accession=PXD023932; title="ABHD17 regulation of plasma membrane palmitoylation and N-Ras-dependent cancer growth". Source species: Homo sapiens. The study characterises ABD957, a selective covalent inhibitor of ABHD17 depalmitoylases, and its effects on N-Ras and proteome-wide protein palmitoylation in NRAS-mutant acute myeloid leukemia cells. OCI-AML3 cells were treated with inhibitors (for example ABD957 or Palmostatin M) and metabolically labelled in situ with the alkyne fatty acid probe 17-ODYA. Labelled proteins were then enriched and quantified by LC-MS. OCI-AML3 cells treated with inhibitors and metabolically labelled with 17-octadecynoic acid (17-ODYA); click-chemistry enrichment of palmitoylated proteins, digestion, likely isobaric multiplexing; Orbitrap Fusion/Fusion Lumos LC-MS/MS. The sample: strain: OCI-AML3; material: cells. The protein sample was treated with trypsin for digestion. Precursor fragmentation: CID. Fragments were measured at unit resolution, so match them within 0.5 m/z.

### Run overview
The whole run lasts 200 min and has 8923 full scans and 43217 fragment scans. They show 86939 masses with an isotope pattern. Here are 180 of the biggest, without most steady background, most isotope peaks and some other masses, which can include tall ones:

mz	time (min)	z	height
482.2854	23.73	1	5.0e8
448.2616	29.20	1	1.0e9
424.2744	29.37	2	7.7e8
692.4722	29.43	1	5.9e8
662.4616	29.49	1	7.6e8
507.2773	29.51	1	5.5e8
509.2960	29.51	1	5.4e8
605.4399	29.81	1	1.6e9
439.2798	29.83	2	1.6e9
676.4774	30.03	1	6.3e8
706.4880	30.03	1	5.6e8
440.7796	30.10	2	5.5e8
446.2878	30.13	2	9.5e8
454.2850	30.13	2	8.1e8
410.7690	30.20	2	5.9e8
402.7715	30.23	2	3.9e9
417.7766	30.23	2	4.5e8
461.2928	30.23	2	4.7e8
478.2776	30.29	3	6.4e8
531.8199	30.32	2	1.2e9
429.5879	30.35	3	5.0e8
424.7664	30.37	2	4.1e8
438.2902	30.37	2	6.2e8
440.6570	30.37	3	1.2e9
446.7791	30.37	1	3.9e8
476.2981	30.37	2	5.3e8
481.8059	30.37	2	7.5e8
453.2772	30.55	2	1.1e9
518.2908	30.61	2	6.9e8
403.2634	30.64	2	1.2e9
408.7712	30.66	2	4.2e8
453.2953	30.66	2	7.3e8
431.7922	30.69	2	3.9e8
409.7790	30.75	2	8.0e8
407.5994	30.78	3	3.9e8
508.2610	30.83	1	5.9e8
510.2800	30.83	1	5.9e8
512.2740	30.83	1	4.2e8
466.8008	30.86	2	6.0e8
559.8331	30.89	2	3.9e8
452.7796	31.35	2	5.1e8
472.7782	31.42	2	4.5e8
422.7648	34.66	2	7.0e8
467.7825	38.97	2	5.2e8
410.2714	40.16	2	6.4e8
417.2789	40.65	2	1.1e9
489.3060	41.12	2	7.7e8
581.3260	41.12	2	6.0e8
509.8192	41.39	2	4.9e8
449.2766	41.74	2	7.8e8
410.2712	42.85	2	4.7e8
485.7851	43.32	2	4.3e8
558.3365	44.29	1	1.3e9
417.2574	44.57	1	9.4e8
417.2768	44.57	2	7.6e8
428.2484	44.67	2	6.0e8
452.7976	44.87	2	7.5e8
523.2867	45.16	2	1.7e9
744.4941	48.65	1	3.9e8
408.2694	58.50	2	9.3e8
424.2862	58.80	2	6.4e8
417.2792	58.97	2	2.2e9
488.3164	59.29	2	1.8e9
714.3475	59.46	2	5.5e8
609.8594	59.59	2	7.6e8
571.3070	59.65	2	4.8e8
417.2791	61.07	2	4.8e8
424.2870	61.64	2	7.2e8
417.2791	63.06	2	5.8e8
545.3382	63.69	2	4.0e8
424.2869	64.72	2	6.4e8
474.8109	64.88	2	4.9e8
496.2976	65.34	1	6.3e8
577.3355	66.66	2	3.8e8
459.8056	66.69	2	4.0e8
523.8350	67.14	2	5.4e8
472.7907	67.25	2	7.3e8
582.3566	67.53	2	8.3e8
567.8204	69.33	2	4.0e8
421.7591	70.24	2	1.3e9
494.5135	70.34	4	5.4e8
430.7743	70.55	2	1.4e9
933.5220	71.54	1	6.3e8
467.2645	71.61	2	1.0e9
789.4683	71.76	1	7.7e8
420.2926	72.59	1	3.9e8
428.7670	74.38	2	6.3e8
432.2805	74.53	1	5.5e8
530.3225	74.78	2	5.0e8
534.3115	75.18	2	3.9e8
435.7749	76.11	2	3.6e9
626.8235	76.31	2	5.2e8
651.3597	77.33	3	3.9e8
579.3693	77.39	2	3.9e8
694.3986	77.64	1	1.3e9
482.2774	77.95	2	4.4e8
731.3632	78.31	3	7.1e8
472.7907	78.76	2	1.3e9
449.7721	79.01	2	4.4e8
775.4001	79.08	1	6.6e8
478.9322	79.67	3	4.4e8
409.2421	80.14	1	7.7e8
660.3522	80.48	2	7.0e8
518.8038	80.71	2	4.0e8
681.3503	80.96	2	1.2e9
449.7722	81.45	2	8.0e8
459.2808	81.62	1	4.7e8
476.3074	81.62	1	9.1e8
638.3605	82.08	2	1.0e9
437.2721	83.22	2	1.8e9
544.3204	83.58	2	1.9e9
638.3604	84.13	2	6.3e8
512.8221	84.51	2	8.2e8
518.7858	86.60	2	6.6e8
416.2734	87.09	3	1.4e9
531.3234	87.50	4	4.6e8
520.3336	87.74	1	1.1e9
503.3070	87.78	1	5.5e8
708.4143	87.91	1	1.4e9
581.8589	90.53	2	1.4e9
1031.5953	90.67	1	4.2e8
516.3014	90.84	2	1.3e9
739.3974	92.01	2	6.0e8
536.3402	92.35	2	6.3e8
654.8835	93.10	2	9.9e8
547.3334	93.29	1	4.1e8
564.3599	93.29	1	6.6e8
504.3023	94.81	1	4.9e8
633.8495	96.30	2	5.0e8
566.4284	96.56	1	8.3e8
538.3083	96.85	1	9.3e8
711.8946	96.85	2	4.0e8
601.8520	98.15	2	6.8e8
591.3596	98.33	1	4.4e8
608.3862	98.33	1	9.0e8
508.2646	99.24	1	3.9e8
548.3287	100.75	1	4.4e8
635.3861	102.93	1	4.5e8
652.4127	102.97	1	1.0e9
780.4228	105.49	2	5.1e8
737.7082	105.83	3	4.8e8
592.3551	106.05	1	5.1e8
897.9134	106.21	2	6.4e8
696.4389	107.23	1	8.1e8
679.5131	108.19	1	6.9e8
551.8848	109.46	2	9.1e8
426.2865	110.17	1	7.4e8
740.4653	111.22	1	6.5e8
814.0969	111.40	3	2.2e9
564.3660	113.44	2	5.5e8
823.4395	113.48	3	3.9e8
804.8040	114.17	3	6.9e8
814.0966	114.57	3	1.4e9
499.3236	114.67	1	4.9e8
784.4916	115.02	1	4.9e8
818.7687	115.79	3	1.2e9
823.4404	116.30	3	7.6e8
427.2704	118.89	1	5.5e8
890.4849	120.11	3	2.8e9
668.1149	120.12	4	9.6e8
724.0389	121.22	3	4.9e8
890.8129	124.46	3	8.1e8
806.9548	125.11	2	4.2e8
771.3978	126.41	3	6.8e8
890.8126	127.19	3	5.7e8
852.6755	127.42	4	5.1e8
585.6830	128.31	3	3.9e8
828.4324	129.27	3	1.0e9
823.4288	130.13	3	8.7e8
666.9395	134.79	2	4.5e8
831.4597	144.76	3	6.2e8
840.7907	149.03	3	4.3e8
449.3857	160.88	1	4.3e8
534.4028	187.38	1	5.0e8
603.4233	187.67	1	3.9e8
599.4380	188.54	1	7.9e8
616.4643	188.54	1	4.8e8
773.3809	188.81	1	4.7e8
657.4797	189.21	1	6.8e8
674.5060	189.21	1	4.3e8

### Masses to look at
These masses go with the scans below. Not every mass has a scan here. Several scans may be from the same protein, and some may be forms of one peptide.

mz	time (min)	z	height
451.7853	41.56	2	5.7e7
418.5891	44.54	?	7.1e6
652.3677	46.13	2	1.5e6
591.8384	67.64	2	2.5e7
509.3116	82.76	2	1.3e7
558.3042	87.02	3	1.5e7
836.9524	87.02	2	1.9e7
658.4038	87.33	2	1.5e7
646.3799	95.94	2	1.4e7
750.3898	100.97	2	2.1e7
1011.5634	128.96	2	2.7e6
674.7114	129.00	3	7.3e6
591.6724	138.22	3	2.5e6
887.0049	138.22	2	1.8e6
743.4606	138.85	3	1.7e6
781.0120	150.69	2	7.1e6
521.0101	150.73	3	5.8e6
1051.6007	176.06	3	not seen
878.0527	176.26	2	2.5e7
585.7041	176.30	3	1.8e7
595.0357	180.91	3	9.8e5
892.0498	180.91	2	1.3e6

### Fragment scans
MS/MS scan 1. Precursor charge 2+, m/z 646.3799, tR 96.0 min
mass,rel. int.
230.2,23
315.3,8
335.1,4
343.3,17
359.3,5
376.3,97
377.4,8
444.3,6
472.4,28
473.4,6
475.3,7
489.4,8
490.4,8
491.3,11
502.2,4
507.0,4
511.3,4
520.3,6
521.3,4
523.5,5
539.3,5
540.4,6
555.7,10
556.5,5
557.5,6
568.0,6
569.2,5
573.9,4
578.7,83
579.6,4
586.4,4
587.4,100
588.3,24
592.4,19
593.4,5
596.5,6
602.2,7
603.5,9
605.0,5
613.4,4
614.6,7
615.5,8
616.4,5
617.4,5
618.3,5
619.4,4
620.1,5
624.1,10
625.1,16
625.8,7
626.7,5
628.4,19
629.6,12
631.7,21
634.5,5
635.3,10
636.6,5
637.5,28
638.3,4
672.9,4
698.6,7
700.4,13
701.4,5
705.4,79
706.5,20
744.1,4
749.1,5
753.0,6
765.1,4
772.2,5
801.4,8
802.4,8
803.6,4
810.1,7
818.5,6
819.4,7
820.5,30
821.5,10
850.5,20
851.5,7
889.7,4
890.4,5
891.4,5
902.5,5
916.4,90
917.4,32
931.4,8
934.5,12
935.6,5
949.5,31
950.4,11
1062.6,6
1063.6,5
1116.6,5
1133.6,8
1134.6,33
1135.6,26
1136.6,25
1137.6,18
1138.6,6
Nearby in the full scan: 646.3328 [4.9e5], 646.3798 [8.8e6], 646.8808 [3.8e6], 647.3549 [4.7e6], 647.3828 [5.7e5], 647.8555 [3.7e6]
Interpreted peaks: y1 = 376.3, y2 = 491.3, y3 = 592.4, y4 = 705.4, y5 = 820.5, y6 = 949.5, b1 = 343.3, b2 = 472.4, b3 = 587.4, b4 = 700.4, b6 = 916.4, y1-17 = 359.3, y5-18 = 802.4, a1 = 315.3, a2 = 444.3, precursor-18^2 = 637.5, y1+i = 377.4, b3+i = 588.3, y3+i = 593.4, b4+i = 701.4, y4+i = 706.5, y5-18+i = 803.6, y5+i = 821.5, b6+i = 917.4, y6+i = 950.4
Putative peptide: (tmt)-IEDITDK(tmt)
Certainty: 99%
Protein: Dehydrogenase/reductase SDR family member 9 (DHRS9, Q9BPW9)

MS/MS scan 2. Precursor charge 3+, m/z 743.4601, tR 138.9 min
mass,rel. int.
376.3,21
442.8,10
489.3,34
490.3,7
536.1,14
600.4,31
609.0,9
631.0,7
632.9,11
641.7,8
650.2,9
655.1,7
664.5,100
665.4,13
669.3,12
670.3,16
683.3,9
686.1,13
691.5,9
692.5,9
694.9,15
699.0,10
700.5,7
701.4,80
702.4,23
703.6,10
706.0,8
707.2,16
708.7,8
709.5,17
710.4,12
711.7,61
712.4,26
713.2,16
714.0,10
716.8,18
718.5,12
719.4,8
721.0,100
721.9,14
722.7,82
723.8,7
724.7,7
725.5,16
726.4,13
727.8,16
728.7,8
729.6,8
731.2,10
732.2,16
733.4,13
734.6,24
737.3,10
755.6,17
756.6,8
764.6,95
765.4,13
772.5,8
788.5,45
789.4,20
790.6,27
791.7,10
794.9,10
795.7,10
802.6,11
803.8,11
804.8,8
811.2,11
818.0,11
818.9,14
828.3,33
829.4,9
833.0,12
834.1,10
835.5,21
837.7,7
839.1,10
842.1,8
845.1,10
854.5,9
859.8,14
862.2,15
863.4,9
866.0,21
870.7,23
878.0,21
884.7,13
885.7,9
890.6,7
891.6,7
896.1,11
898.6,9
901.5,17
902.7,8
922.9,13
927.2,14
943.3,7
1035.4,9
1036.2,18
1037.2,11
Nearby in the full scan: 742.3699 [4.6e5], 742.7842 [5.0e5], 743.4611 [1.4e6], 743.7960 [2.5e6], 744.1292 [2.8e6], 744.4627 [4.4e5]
Interpreted peaks: y1 = 376.3, y2 = 489.3, y4 = 701.4, y5 = 788.5, y6 = 901.5, b2 = 700.5, b4 = 884.7, b6^2 = 600.4, b7^2 = 664.5, b8^2 = 721.0, b9^2 = 764.6, b11^2 = 870.7, b12^2 = 927.2, y2+i = 490.3, y4+i = 702.4, y5+i = 789.4, b4+i = 885.7, y6+i = 902.7
Putative peptide: (tmt)-K(tmt)LAIWEQLSPDIK(tmt)
Certainty: 99%
Protein: Dehydrogenase/reductase SDR family member 9 (DHRS9, Q9BPW9)

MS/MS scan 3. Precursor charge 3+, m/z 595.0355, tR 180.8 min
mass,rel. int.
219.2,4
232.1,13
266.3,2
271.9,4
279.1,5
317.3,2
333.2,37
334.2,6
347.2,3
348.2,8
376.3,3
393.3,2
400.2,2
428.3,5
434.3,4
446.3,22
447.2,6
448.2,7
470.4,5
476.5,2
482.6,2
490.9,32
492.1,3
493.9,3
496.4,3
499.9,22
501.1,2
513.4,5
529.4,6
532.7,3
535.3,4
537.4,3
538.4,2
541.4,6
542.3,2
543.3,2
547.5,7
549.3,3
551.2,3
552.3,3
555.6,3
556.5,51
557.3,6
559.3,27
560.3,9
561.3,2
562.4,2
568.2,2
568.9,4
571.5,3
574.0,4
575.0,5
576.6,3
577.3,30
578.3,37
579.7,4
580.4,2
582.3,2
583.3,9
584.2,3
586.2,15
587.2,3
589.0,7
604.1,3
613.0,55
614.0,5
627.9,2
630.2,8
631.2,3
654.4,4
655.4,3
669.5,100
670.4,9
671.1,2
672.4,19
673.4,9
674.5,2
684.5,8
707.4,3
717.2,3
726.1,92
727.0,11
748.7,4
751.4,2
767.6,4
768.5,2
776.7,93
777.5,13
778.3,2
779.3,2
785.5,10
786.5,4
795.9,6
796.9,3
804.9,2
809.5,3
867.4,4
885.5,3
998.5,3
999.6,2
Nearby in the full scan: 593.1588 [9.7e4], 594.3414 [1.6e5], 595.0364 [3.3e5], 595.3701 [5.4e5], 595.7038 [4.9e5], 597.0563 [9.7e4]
Interpreted peaks: y2 = 232.1, y3 = 333.2, y4 = 446.3, y5 = 559.3, y6 = 672.4, y7 = 785.5, y11^2 = 577.3, y12^2 = 627.9, y13^2 = 684.5, b7 = 885.5, b8 = 998.5, b8^2 = 499.9, b9^2 = 556.5, b10^2 = 613.0, b11^2 = 669.5, b12^2 = 726.1, b13^2 = 776.7, y4-18 = 428.3, y6-18 = 654.4, b8-18^2 = 490.9, y4+i = 447.2, y5+i = 560.3, y6+i = 673.4, y7+i = 786.5
Putative peptide: (tmt)-AS(fo)ITPGTILIILTGR
Certainty: 85%
Protein: Large ribosomal subunit protein eL6 (RPL6, Q02878)

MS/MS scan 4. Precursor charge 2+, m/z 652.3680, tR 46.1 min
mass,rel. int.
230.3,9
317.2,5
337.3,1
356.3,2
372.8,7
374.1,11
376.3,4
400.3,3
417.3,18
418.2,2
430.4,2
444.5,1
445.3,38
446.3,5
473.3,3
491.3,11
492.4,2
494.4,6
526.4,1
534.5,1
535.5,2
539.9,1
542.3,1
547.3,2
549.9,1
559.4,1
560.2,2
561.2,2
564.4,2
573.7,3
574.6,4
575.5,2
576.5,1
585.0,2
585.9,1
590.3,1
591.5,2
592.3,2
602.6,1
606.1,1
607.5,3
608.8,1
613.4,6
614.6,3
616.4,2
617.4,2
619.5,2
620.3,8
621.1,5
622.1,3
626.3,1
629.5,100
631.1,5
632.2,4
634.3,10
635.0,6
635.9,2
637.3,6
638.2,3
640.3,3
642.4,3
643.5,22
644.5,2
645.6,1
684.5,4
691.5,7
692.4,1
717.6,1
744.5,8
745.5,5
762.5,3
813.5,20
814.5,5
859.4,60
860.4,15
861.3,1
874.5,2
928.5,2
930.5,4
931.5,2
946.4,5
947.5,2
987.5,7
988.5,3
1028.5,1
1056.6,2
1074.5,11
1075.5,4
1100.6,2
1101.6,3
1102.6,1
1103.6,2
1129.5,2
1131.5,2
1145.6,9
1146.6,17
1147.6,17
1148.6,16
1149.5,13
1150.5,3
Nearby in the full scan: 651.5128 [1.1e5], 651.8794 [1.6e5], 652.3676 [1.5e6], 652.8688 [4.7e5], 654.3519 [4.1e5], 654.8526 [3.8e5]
Interpreted peaks: y1 = 376.3, y2 = 491.3, y3 = 620.3, y4 = 691.5, y5 = 762.5, y6 = 859.4, y7 = 930.5, y8 = 987.5, y8^2 = 494.4, b1 = 317.2, b2 = 374.1, b3 = 445.3, b5 = 613.4, b6 = 684.5, b7 = 813.5, b8 = 928.5, y2-18 = 473.3, y5-18 = 744.5, a3 = 417.3, precursor-18^2 = 643.5, b3+i = 446.3, y2+i = 492.4, b5+i = 614.6, y4+i = 692.4, b7+i = 814.5, y6+i = 860.4, y7+i = 931.5, y8+i = 988.5
Putative peptide: (tmt)-SGAPAAES(fo)K(tmt)
Certainty: 90%
Protein: 14 kDa phosphohistidine phosphatase (PHPT1, Q9NRX4)

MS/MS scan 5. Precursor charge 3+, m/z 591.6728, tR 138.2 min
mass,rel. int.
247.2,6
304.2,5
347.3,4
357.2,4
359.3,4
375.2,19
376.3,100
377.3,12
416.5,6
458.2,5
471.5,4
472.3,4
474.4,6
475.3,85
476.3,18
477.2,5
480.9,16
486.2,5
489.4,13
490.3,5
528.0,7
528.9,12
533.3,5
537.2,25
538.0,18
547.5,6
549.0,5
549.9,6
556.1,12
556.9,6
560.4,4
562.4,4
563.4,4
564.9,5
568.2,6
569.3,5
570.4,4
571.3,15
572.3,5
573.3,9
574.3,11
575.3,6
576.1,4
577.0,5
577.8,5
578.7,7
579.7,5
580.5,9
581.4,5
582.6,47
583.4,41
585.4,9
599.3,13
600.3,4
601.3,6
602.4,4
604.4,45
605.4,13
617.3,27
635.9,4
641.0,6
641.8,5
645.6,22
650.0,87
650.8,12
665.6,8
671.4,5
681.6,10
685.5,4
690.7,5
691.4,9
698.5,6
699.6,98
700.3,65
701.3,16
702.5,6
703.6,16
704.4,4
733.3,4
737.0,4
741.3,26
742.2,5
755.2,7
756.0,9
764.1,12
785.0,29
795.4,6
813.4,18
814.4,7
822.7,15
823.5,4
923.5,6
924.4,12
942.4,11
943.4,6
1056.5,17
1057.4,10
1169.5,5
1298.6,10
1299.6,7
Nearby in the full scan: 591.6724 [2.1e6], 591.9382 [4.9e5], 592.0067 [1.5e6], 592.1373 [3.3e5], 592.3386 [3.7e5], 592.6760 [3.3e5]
Interpreted peaks: y1 = 376.3, y2 = 475.3, y3 = 604.4, y6^2 = 480.9, y7^2 = 537.2, y12^2 = 764.1, b2 = 247.2, b3 = 304.2, b4 = 375.2, b6 = 601.3, b8 = 813.4, b9 = 942.4, b10 = 1056.5, b10^2 = 528.9, b11 = 1169.5, b11^2 = 585.4, b12 = 1298.6, b12^2 = 650.0, b13^2 = 699.6, b4-18 = 357.2, b8-18 = 795.4, b9-18 = 924.4, y1+i = 377.3, y2+i = 476.3, y3+i = 605.4, b8+i = 814.4, b9+i = 943.4, b10+i = 1057.4, b12+i = 1299.6
Putative peptide: VFGAPEVLENLEVK(tmt)
Certainty: 99%
Protein: Nuclear pore membrane glycoprotein 210 (NUP210, Q8TEM1)

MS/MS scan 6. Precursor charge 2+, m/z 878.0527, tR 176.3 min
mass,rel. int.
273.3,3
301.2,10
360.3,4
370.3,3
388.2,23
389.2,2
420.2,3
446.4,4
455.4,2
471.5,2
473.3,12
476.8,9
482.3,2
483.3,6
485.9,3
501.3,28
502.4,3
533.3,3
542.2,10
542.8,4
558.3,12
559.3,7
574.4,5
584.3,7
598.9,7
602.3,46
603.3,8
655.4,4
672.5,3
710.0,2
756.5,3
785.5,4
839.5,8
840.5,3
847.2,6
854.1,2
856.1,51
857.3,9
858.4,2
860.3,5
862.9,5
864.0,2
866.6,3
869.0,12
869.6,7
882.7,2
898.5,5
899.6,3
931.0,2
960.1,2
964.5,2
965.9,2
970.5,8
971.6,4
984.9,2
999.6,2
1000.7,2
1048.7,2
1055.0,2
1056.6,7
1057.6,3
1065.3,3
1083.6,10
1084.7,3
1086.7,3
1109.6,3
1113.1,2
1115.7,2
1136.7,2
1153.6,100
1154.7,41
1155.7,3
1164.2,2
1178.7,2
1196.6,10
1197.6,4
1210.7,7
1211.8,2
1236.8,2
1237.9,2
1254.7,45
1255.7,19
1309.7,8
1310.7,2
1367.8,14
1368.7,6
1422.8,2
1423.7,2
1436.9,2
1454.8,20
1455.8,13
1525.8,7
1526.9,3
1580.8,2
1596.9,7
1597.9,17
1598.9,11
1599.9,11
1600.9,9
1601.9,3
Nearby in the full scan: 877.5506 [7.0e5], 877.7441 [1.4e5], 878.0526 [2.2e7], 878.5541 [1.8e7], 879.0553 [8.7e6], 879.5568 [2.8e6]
Against scan 3, the neutral mass is about 27.99 Da lighter. Recurring here: that scan's y5, y6 and y7. Moved by the same mass: scan 3's b8 to 970.5.
Interpreted peaks: y5 = 559.3, y6 = 672.5, y7 = 785.5, y8 = 898.5, y9 = 999.6, y10 = 1056.6, y11 = 1153.6, y12 = 1254.7, y13 = 1367.8, y14 = 1454.8, b1 = 301.2, b2 = 388.2, b3 = 501.3, b4 = 602.3, b6 = 756.5, b8 = 970.5, b9 = 1083.6, b10 = 1196.6, b11 = 1309.7, b12 = 1422.8, y5-17 = 542.2, y6-17 = 655.4, y11-17 = 1136.7, y12-18 = 1236.8, y14-18 = 1436.9, b3-18 = 483.3, b4-18 = 584.3, b7-18 = 839.5, b10-18 = 1178.7, a2 = 360.3, a3 = 473.3, a4 = 574.4, precursor-18^2 = 869.0, b2+i = 389.2, b3+i = 502.4, b4+i = 603.3, b7-18+i = 840.5, y8+i = 899.6, b8+i = 971.6, y9+i = 1000.7, y10+i = 1057.6, b9+i = 1084.7, y11+i = 1154.7, b10+i = 1197.6, y12-18+i = 1237.9, y12+i = 1255.7, b11+i = 1310.7, y13+i = 1368.7, b12+i = 1423.7, y14+i = 1455.8
Putative peptide: (tmt)-ASITPGTILIILTGR
Certainty: 99%
Protein: Large ribosomal subunit protein eL6 (RPL6, Q02878)

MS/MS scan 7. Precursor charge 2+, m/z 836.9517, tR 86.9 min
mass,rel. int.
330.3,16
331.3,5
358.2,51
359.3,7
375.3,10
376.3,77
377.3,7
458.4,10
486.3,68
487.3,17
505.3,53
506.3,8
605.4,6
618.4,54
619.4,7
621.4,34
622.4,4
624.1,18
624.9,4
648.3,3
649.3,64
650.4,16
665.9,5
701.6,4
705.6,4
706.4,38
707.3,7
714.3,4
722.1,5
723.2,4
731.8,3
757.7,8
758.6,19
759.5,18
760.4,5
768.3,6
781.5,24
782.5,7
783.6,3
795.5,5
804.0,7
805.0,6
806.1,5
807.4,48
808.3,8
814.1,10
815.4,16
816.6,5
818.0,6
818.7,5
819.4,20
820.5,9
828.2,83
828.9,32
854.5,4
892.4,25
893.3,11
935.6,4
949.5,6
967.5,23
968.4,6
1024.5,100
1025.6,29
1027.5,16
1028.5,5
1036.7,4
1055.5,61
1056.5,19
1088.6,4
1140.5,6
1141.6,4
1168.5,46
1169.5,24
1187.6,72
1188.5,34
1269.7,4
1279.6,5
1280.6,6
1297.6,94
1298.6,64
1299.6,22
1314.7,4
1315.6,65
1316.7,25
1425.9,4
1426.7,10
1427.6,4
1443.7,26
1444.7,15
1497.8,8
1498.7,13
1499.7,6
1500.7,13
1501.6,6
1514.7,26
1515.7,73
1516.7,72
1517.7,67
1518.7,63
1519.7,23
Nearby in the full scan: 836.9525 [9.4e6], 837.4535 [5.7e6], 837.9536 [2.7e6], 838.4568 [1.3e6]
Interpreted peaks: y1 = 376.3, y2 = 505.3, y3 = 618.4, y4 = 781.5, y6 = 967.5, y7 = 1024.5, y8 = 1187.6, y9 = 1315.6, b1 = 358.2, b2 = 486.3, b3 = 649.3, b4 = 706.4, b6 = 892.4, b7 = 1055.5, b8 = 1168.5, b9 = 1297.6, y6-18 = 949.5, b9-18 = 1279.6, b9-17 = 1280.6, a1 = 330.3, a2 = 458.4, a3 = 621.4, a7 = 1027.5, precursor-18^2 = 828.2, precursor-17^2 = 828.9, y1+i = 377.3, y2+i = 506.3, y3+i = 619.4, b3+i = 650.4, b4+i = 707.3, y4+i = 782.5, b6+i = 893.3, y6+i = 968.4, y7+i = 1025.6, b7+i = 1056.5, b8+i = 1169.5, y8+i = 1188.5, b9+i = 1298.6, y9+i = 1316.7
Putative peptide: (tmt)-QQYGEGYIEK(tmt)
Certainty: 99%
Protein: Dehydrogenase/reductase SDR family member 9 (DHRS9, Q9BPW9)

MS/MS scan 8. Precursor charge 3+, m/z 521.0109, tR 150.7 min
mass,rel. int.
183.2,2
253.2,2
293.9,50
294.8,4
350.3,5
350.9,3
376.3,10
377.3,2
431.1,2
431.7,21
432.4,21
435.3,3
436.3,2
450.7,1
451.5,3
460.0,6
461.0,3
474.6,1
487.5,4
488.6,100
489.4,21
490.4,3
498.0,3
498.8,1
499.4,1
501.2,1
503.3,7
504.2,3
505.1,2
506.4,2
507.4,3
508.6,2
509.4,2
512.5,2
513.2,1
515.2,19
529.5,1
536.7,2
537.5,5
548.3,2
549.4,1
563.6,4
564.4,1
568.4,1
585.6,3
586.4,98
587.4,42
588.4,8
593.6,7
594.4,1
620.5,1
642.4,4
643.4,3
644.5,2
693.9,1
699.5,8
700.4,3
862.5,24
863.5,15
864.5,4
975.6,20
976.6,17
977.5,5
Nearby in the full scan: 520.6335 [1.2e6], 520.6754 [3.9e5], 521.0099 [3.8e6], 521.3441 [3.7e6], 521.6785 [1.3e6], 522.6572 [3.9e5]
Interpreted peaks: y1 = 376.3, y3 = 586.4, y3^2 = 293.9, b7 = 975.6, b7^2 = 488.6, b8^2 = 536.7, b9^2 = 593.6, y5^2 or b6^2 = 431.7, y5 or b6 = 862.5, precursor-18^3 = 515.2, y1+i = 377.3, y3+i = 587.4
Putative peptide: (tmt)-ITIAAYLPLK(tmt)
Certainty: 99%
Protein: Nuclear pore membrane glycoprotein 210 (NUP210, Q8TEM1)

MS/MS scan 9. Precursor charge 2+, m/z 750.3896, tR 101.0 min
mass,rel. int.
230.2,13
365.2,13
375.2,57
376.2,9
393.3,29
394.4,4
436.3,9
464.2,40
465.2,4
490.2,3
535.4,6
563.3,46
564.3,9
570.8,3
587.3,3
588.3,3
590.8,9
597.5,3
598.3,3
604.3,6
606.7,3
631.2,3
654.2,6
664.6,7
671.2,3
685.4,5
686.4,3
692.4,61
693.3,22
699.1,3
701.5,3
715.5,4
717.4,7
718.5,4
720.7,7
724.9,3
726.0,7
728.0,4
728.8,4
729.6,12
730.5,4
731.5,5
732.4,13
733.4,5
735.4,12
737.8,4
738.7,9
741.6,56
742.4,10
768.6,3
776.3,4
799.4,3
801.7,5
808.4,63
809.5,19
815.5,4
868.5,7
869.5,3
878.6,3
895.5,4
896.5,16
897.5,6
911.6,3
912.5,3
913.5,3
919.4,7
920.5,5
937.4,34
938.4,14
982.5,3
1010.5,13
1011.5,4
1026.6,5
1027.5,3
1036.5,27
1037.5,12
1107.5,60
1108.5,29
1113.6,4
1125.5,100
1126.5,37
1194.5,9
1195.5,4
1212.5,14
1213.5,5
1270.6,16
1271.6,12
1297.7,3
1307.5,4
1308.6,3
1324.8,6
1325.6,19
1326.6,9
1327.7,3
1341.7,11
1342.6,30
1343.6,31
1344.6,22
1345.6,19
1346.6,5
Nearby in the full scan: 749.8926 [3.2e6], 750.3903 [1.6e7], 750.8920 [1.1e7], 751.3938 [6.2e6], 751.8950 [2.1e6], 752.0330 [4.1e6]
Interpreted peaks: y3 = 375.2, y4 = 490.2, y5 = 604.3, y7 = 808.4, y8 = 937.4, y9 = 1036.5, y10 = 1107.5, b1 = 393.3, b2 = 464.2, b3 = 563.3, b4 = 692.4, b6 = 896.5, b7 = 1010.5, b8 = 1125.5, b9 = 1212.5, b10 = 1325.6, y5-17 = 587.3, y8-18 = 919.4, b9-18 = 1194.5, b10-18 = 1307.5, a1 = 365.2, a2 = 436.3, a3 = 535.4, a6 = 868.5, a7 = 982.5, a10 = 1297.7, precursor-18^2 = 741.6, y3+i = 376.2, b1+i = 394.4, b2+i = 465.2, b3+i = 564.3, b4+i = 693.3, y7+i = 809.5, b6+i = 897.5, y8+i = 938.4, b7+i = 1011.5, y9+i = 1037.5, b8+i = 1126.5, b9+i = 1213.5, b10+i = 1326.6
Putative peptide: (tmt)-YAVEGFNDSLR
Certainty: 99%
Protein: Dehydrogenase/reductase SDR family member 9 (DHRS9, Q9BPW9)

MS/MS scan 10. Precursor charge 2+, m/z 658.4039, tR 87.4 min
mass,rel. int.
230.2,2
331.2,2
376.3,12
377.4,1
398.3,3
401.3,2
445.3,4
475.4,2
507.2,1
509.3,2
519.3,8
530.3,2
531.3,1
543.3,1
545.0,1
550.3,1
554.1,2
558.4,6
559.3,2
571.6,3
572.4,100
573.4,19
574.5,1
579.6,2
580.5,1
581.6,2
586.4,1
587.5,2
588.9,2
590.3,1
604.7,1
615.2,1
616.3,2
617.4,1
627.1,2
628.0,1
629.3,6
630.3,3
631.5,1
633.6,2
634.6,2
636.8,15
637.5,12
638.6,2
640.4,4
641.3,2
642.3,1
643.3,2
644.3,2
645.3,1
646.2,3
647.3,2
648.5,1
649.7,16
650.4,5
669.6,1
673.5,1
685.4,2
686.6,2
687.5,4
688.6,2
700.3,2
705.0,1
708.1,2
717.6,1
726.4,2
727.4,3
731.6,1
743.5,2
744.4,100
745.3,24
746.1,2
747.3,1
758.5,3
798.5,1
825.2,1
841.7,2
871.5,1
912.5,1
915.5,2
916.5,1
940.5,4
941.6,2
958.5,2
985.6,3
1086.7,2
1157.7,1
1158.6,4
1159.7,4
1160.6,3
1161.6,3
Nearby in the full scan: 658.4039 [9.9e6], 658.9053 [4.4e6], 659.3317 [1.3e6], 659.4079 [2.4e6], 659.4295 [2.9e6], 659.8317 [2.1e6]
Interpreted peaks: y1 = 376.3, y2 = 475.4, y3 = 572.4, y4 = 687.5, y5 = 758.5, y7 = 985.6, b2 = 445.3, b3 = 558.4, b4 = 629.3, b5 = 744.4, b7 = 940.5, b5-17 = 727.4, a3 = 530.3, precursor-18^2 = 649.7, y1+i = 377.4, b3+i = 559.3, y3+i = 573.4, b4+i = 630.3, y4+i = 688.6, b5+i = 745.3, b7+i = 941.6
Putative peptide: (tmt)-TNLADPVK(tmt)
Certainty: 99%
Protein: Dehydrogenase/reductase SDR family member 9 (DHRS9, Q9BPW9)

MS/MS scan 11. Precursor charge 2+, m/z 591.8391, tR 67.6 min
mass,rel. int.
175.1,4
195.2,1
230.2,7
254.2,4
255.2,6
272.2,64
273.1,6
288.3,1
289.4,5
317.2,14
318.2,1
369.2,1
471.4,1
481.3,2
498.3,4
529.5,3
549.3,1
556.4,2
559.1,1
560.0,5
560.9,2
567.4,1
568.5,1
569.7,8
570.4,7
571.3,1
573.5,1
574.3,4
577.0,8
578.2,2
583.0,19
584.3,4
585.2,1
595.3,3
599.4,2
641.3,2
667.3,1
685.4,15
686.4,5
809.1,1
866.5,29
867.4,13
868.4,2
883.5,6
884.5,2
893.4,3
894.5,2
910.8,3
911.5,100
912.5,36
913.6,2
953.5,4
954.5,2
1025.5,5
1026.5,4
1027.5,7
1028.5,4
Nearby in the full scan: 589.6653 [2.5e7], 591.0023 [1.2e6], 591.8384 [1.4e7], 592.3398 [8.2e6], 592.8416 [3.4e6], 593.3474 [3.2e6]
Interpreted peaks: y1 = 175.1, y2 = 272.2, y4 = 498.3, y8 = 866.5, b1 = 317.2, b4 = 584.3, b5 = 685.4, b7 = 911.5, y2-18 = 254.2, y2-17 = 255.2, b7-18 = 893.4, a1 = 289.4, a7 = 883.5, precursor-18^2 = 583.0, b4+i = 585.2, b5+i = 686.4, y8+i = 867.4, b7-18+i = 894.5, b7+i = 912.5
Putative peptide: (tmt)-SPGLTPEPR
Certainty: 99%
Protein: P-selectin glycoprotein ligand 1 (SELPLG, Q14242)

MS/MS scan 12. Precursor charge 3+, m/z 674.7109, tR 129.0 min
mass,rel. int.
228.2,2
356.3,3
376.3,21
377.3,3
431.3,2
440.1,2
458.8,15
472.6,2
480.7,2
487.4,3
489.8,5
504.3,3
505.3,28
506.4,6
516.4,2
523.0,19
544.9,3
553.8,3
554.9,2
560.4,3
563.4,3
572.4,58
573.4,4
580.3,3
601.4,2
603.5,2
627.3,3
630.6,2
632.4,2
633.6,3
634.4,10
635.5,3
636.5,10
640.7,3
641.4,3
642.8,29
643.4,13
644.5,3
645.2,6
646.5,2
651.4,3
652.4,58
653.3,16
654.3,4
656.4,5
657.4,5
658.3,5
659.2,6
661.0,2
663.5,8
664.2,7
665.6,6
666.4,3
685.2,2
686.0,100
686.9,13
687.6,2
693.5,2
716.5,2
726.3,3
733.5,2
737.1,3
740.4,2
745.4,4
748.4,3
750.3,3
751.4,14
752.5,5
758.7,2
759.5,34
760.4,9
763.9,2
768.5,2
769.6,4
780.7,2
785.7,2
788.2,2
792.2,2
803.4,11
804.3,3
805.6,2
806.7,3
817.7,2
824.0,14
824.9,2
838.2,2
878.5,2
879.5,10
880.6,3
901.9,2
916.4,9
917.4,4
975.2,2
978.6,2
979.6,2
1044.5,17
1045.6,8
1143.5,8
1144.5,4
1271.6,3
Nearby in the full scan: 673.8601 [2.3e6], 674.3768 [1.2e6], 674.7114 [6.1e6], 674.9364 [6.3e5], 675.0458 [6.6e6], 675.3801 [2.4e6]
Interpreted peaks: y2 = 505.3, y3 = 652.4, y4 = 751.4, y5 = 879.5, y6 = 978.6, y6^2 = 489.8, y7^2 = 553.8, b5 = 803.4, b6 = 916.4, b6^2 = 458.8, b7 = 1044.5, b7^2 = 523.0, b8 = 1143.5, b8^2 = 572.4, b9 = 1271.6, b9^2 = 636.5, b10^2 = 686.0, b11^2 = 759.5, b12^2 = 824.0, y3-18 = 634.4, y1 or y4^2 = 376.3, y2+i = 506.4, y3-18+i = 635.5, y3+i = 653.3, y4+i = 752.5, b5+i = 804.3, y5+i = 880.6, b6+i = 917.4, b7+i = 1045.6, b8+i = 1144.5
Putative peptide: (tmt)-ELSDEIQVQVFEK(tmt)
Certainty: 99%
Protein: Nuclear pore membrane glycoprotein 210 (NUP210, Q8TEM1)

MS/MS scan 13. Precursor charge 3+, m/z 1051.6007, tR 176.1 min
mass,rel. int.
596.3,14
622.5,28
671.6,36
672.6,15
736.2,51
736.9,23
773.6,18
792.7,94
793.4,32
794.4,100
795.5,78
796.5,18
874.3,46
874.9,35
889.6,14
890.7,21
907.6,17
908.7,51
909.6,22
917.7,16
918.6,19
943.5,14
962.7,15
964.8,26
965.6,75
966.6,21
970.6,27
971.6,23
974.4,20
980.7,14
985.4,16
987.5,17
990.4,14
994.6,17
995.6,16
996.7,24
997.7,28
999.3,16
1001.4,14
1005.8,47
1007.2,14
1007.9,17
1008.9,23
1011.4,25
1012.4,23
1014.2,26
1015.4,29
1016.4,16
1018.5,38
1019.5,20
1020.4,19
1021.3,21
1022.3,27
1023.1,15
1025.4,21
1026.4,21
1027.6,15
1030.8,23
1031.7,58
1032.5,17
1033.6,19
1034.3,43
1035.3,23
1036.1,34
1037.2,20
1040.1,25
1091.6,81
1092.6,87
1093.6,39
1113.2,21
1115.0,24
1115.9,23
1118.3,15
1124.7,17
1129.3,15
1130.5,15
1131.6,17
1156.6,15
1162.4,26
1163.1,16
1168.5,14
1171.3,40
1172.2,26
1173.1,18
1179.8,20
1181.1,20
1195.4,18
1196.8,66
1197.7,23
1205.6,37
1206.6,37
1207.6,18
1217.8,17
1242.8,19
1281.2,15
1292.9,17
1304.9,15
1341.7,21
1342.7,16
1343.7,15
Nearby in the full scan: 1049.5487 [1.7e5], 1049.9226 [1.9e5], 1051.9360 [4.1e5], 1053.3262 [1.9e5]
Interpreted peaks: y5 = 596.3, y7 = 794.4, y8 = 907.6, y9 = 994.6, y10 = 1091.6, y11 = 1205.6, b5 = 773.6, b9 = 1242.8, b10 = 1341.7, b13^2 = 874.3, b14^2 = 917.7, b19^2 = 1179.8, b14-18^2 = 908.7, b10+i = 1342.7
Putative peptide: (tmt)-AVFLLQNNLVELYSLNPSLPTPQPVR with an M+1 precursor
Certainty: 85%
Protein: WD repeat-containing protein 3 (WDR3, Q9UNX4)

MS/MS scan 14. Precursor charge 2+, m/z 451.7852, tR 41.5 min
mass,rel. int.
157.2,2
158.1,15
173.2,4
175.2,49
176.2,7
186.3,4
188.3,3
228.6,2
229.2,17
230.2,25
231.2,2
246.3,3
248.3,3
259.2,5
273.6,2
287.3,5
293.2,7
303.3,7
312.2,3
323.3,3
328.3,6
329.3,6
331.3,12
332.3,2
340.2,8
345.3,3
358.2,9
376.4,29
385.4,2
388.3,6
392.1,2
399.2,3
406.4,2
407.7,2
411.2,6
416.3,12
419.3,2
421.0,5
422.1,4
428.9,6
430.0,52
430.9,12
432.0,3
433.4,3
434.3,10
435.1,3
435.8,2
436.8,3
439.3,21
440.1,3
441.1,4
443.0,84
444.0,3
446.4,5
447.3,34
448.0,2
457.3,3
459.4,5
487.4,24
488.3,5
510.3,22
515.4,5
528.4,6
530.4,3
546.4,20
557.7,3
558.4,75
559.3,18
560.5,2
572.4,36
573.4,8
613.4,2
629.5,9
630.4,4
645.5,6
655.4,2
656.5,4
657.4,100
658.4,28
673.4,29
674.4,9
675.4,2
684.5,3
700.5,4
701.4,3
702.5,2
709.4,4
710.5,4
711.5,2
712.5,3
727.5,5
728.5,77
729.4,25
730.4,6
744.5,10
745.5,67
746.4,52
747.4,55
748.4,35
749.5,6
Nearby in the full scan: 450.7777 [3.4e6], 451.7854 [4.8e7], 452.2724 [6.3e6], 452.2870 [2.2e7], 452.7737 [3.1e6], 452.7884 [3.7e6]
Interpreted peaks: y1 = 175.2, y2 = 246.3, y3 = 345.3, y4 = 416.3, y5 = 515.4, y6 = 572.4, b1 = 331.3, b2 = 388.3, b3 = 487.4, b4 = 558.4, b5 = 657.4, b6 = 728.5, y1-17 = 158.1, y2-17 = 229.2, y3-17 = 328.3, y4-17 = 399.2, b6-18 = 710.5, a1 = 303.3, a3 = 459.4, a5 = 629.5, precursor-18^2 = 443.0, b3+i = 488.3, b4+i = 559.3, y6+i = 573.4, b5+i = 658.4, b6-18+i = 711.5, b6+i = 729.4
Putative peptide: (tmt)-TGVAVAR
Certainty: 98%
Protein: Nuclear pore membrane glycoprotein 210 (NUP210, Q8TEM1)

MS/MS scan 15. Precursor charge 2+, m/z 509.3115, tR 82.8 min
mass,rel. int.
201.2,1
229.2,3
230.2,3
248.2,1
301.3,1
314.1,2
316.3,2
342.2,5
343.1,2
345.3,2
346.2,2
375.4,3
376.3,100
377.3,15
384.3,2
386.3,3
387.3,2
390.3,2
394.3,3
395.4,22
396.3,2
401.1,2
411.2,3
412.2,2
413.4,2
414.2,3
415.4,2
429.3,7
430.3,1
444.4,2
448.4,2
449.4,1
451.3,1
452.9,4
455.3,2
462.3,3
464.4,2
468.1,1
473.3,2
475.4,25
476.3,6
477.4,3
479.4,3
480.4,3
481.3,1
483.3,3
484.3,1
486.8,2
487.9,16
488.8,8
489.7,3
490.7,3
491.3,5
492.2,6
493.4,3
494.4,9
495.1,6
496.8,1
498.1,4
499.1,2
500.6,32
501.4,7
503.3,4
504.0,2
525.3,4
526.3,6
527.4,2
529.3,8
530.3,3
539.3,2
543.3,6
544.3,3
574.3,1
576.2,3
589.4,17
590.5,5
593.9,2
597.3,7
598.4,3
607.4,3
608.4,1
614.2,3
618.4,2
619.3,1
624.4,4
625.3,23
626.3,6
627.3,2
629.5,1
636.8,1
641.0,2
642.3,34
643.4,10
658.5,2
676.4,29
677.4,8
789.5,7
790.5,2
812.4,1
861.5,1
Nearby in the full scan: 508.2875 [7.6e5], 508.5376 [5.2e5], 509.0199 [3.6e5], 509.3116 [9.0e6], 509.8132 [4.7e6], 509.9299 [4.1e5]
Interpreted peaks: y1 = 376.3, y2 = 475.4, y3 = 589.4, y4 = 676.4, y5 = 789.5, y5^2 = 395.4, b2 = 229.2, b3 = 342.2, b4 = 429.3, b5 = 543.3, b6 = 642.3, y4-18 = 658.5, b4-18 = 411.2, b5-18 = 525.3, b5-17 = 526.3, b6-18 = 624.4, b6-17 = 625.3, precursor-18^2 = 500.6, y1+i = 377.3, b4+i = 430.3, y2+i = 476.3, b5-17+i = 527.4, b5+i = 544.3, y3+i = 590.5, b6-17+i = 626.3, b6+i = 643.4, y4+i = 677.4, y5+i = 790.5
Putative peptide: IDISNVK(tmt)
Certainty: 95%
Protein: Large ribosomal subunit protein eL6 (RPL6, Q02878) (or a close relative)

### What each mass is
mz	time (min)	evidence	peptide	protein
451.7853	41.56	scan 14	(tmt)-TGVAVAR	NUP210
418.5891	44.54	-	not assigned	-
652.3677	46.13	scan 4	(tmt)-SGAPAAES(fo)K(tmt)	PHPT1
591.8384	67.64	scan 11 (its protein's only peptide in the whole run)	(tmt)-SPGLTPEPR	SELPLG (rests on one peptide)
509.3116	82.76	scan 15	IDISNVK(tmt)	RPL6 (or a close relative)
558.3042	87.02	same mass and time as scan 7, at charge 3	(tmt)-QQYGEGYIEK(tmt)	DHRS9
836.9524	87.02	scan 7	(tmt)-QQYGEGYIEK(tmt)	DHRS9
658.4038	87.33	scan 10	(tmt)-TNLADPVK(tmt)	DHRS9
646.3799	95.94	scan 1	(tmt)-IEDITDK(tmt)	DHRS9
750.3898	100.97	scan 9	(tmt)-YAVEGFNDSLR	DHRS9
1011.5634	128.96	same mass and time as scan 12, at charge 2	(tmt)-ELSDEIQVQVFEK(tmt)	NUP210
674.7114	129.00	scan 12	(tmt)-ELSDEIQVQVFEK(tmt)	NUP210
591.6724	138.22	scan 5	VFGAPEVLENLEVK(tmt)	NUP210
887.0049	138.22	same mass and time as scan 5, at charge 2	VFGAPEVLENLEVK(tmt)	NUP210
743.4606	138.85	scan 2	(tmt)-K(tmt)LAIWEQLSPDIK(tmt)	DHRS9
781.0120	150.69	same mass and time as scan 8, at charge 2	(tmt)-ITIAAYLPLK(tmt)	NUP210
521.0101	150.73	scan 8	(tmt)-ITIAAYLPLK(tmt)	NUP210
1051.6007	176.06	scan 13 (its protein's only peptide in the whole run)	(tmt)-AVFLLQNNLVELYSLNPSLPTPQPVR with an M+1 precursor	WDR3 (rests on one peptide)
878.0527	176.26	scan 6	(tmt)-ASITPGTILIILTGR	RPL6
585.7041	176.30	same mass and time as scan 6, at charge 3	(tmt)-ASITPGTILIILTGR	RPL6
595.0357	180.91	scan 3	(tmt)-AS(fo)ITPGTILIILTGR	RPL6
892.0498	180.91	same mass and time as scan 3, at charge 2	(tmt)-AS(fo)ITPGTILIILTGR	RPL6

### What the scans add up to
- Scans 1, 2, 7, 9 and 10: 5 peptides of Dehydrogenase/reductase SDR family member 9 (DHRS9, Q9BPW9). These scans cover residues 24-30, 181-191, 211-218 and 223-245 of its 319 residues.
- Scans 3, 6 and 15: 2 peptides of Large ribosomal subunit protein eL6 (RPL6, Q02878). These scans cover residues 142-156 and 201-207 of its 288 residues. 1 of the peptides could also come from a close relative.
- Scans 5, 8, 12 and 14: 4 peptides of Nuclear pore membrane glycoprotein 210 (NUP210, Q8TEM1). These scans cover residues 635-644, 1273-1285, 1522-1528 and 1711-1724 of its 1887 residues.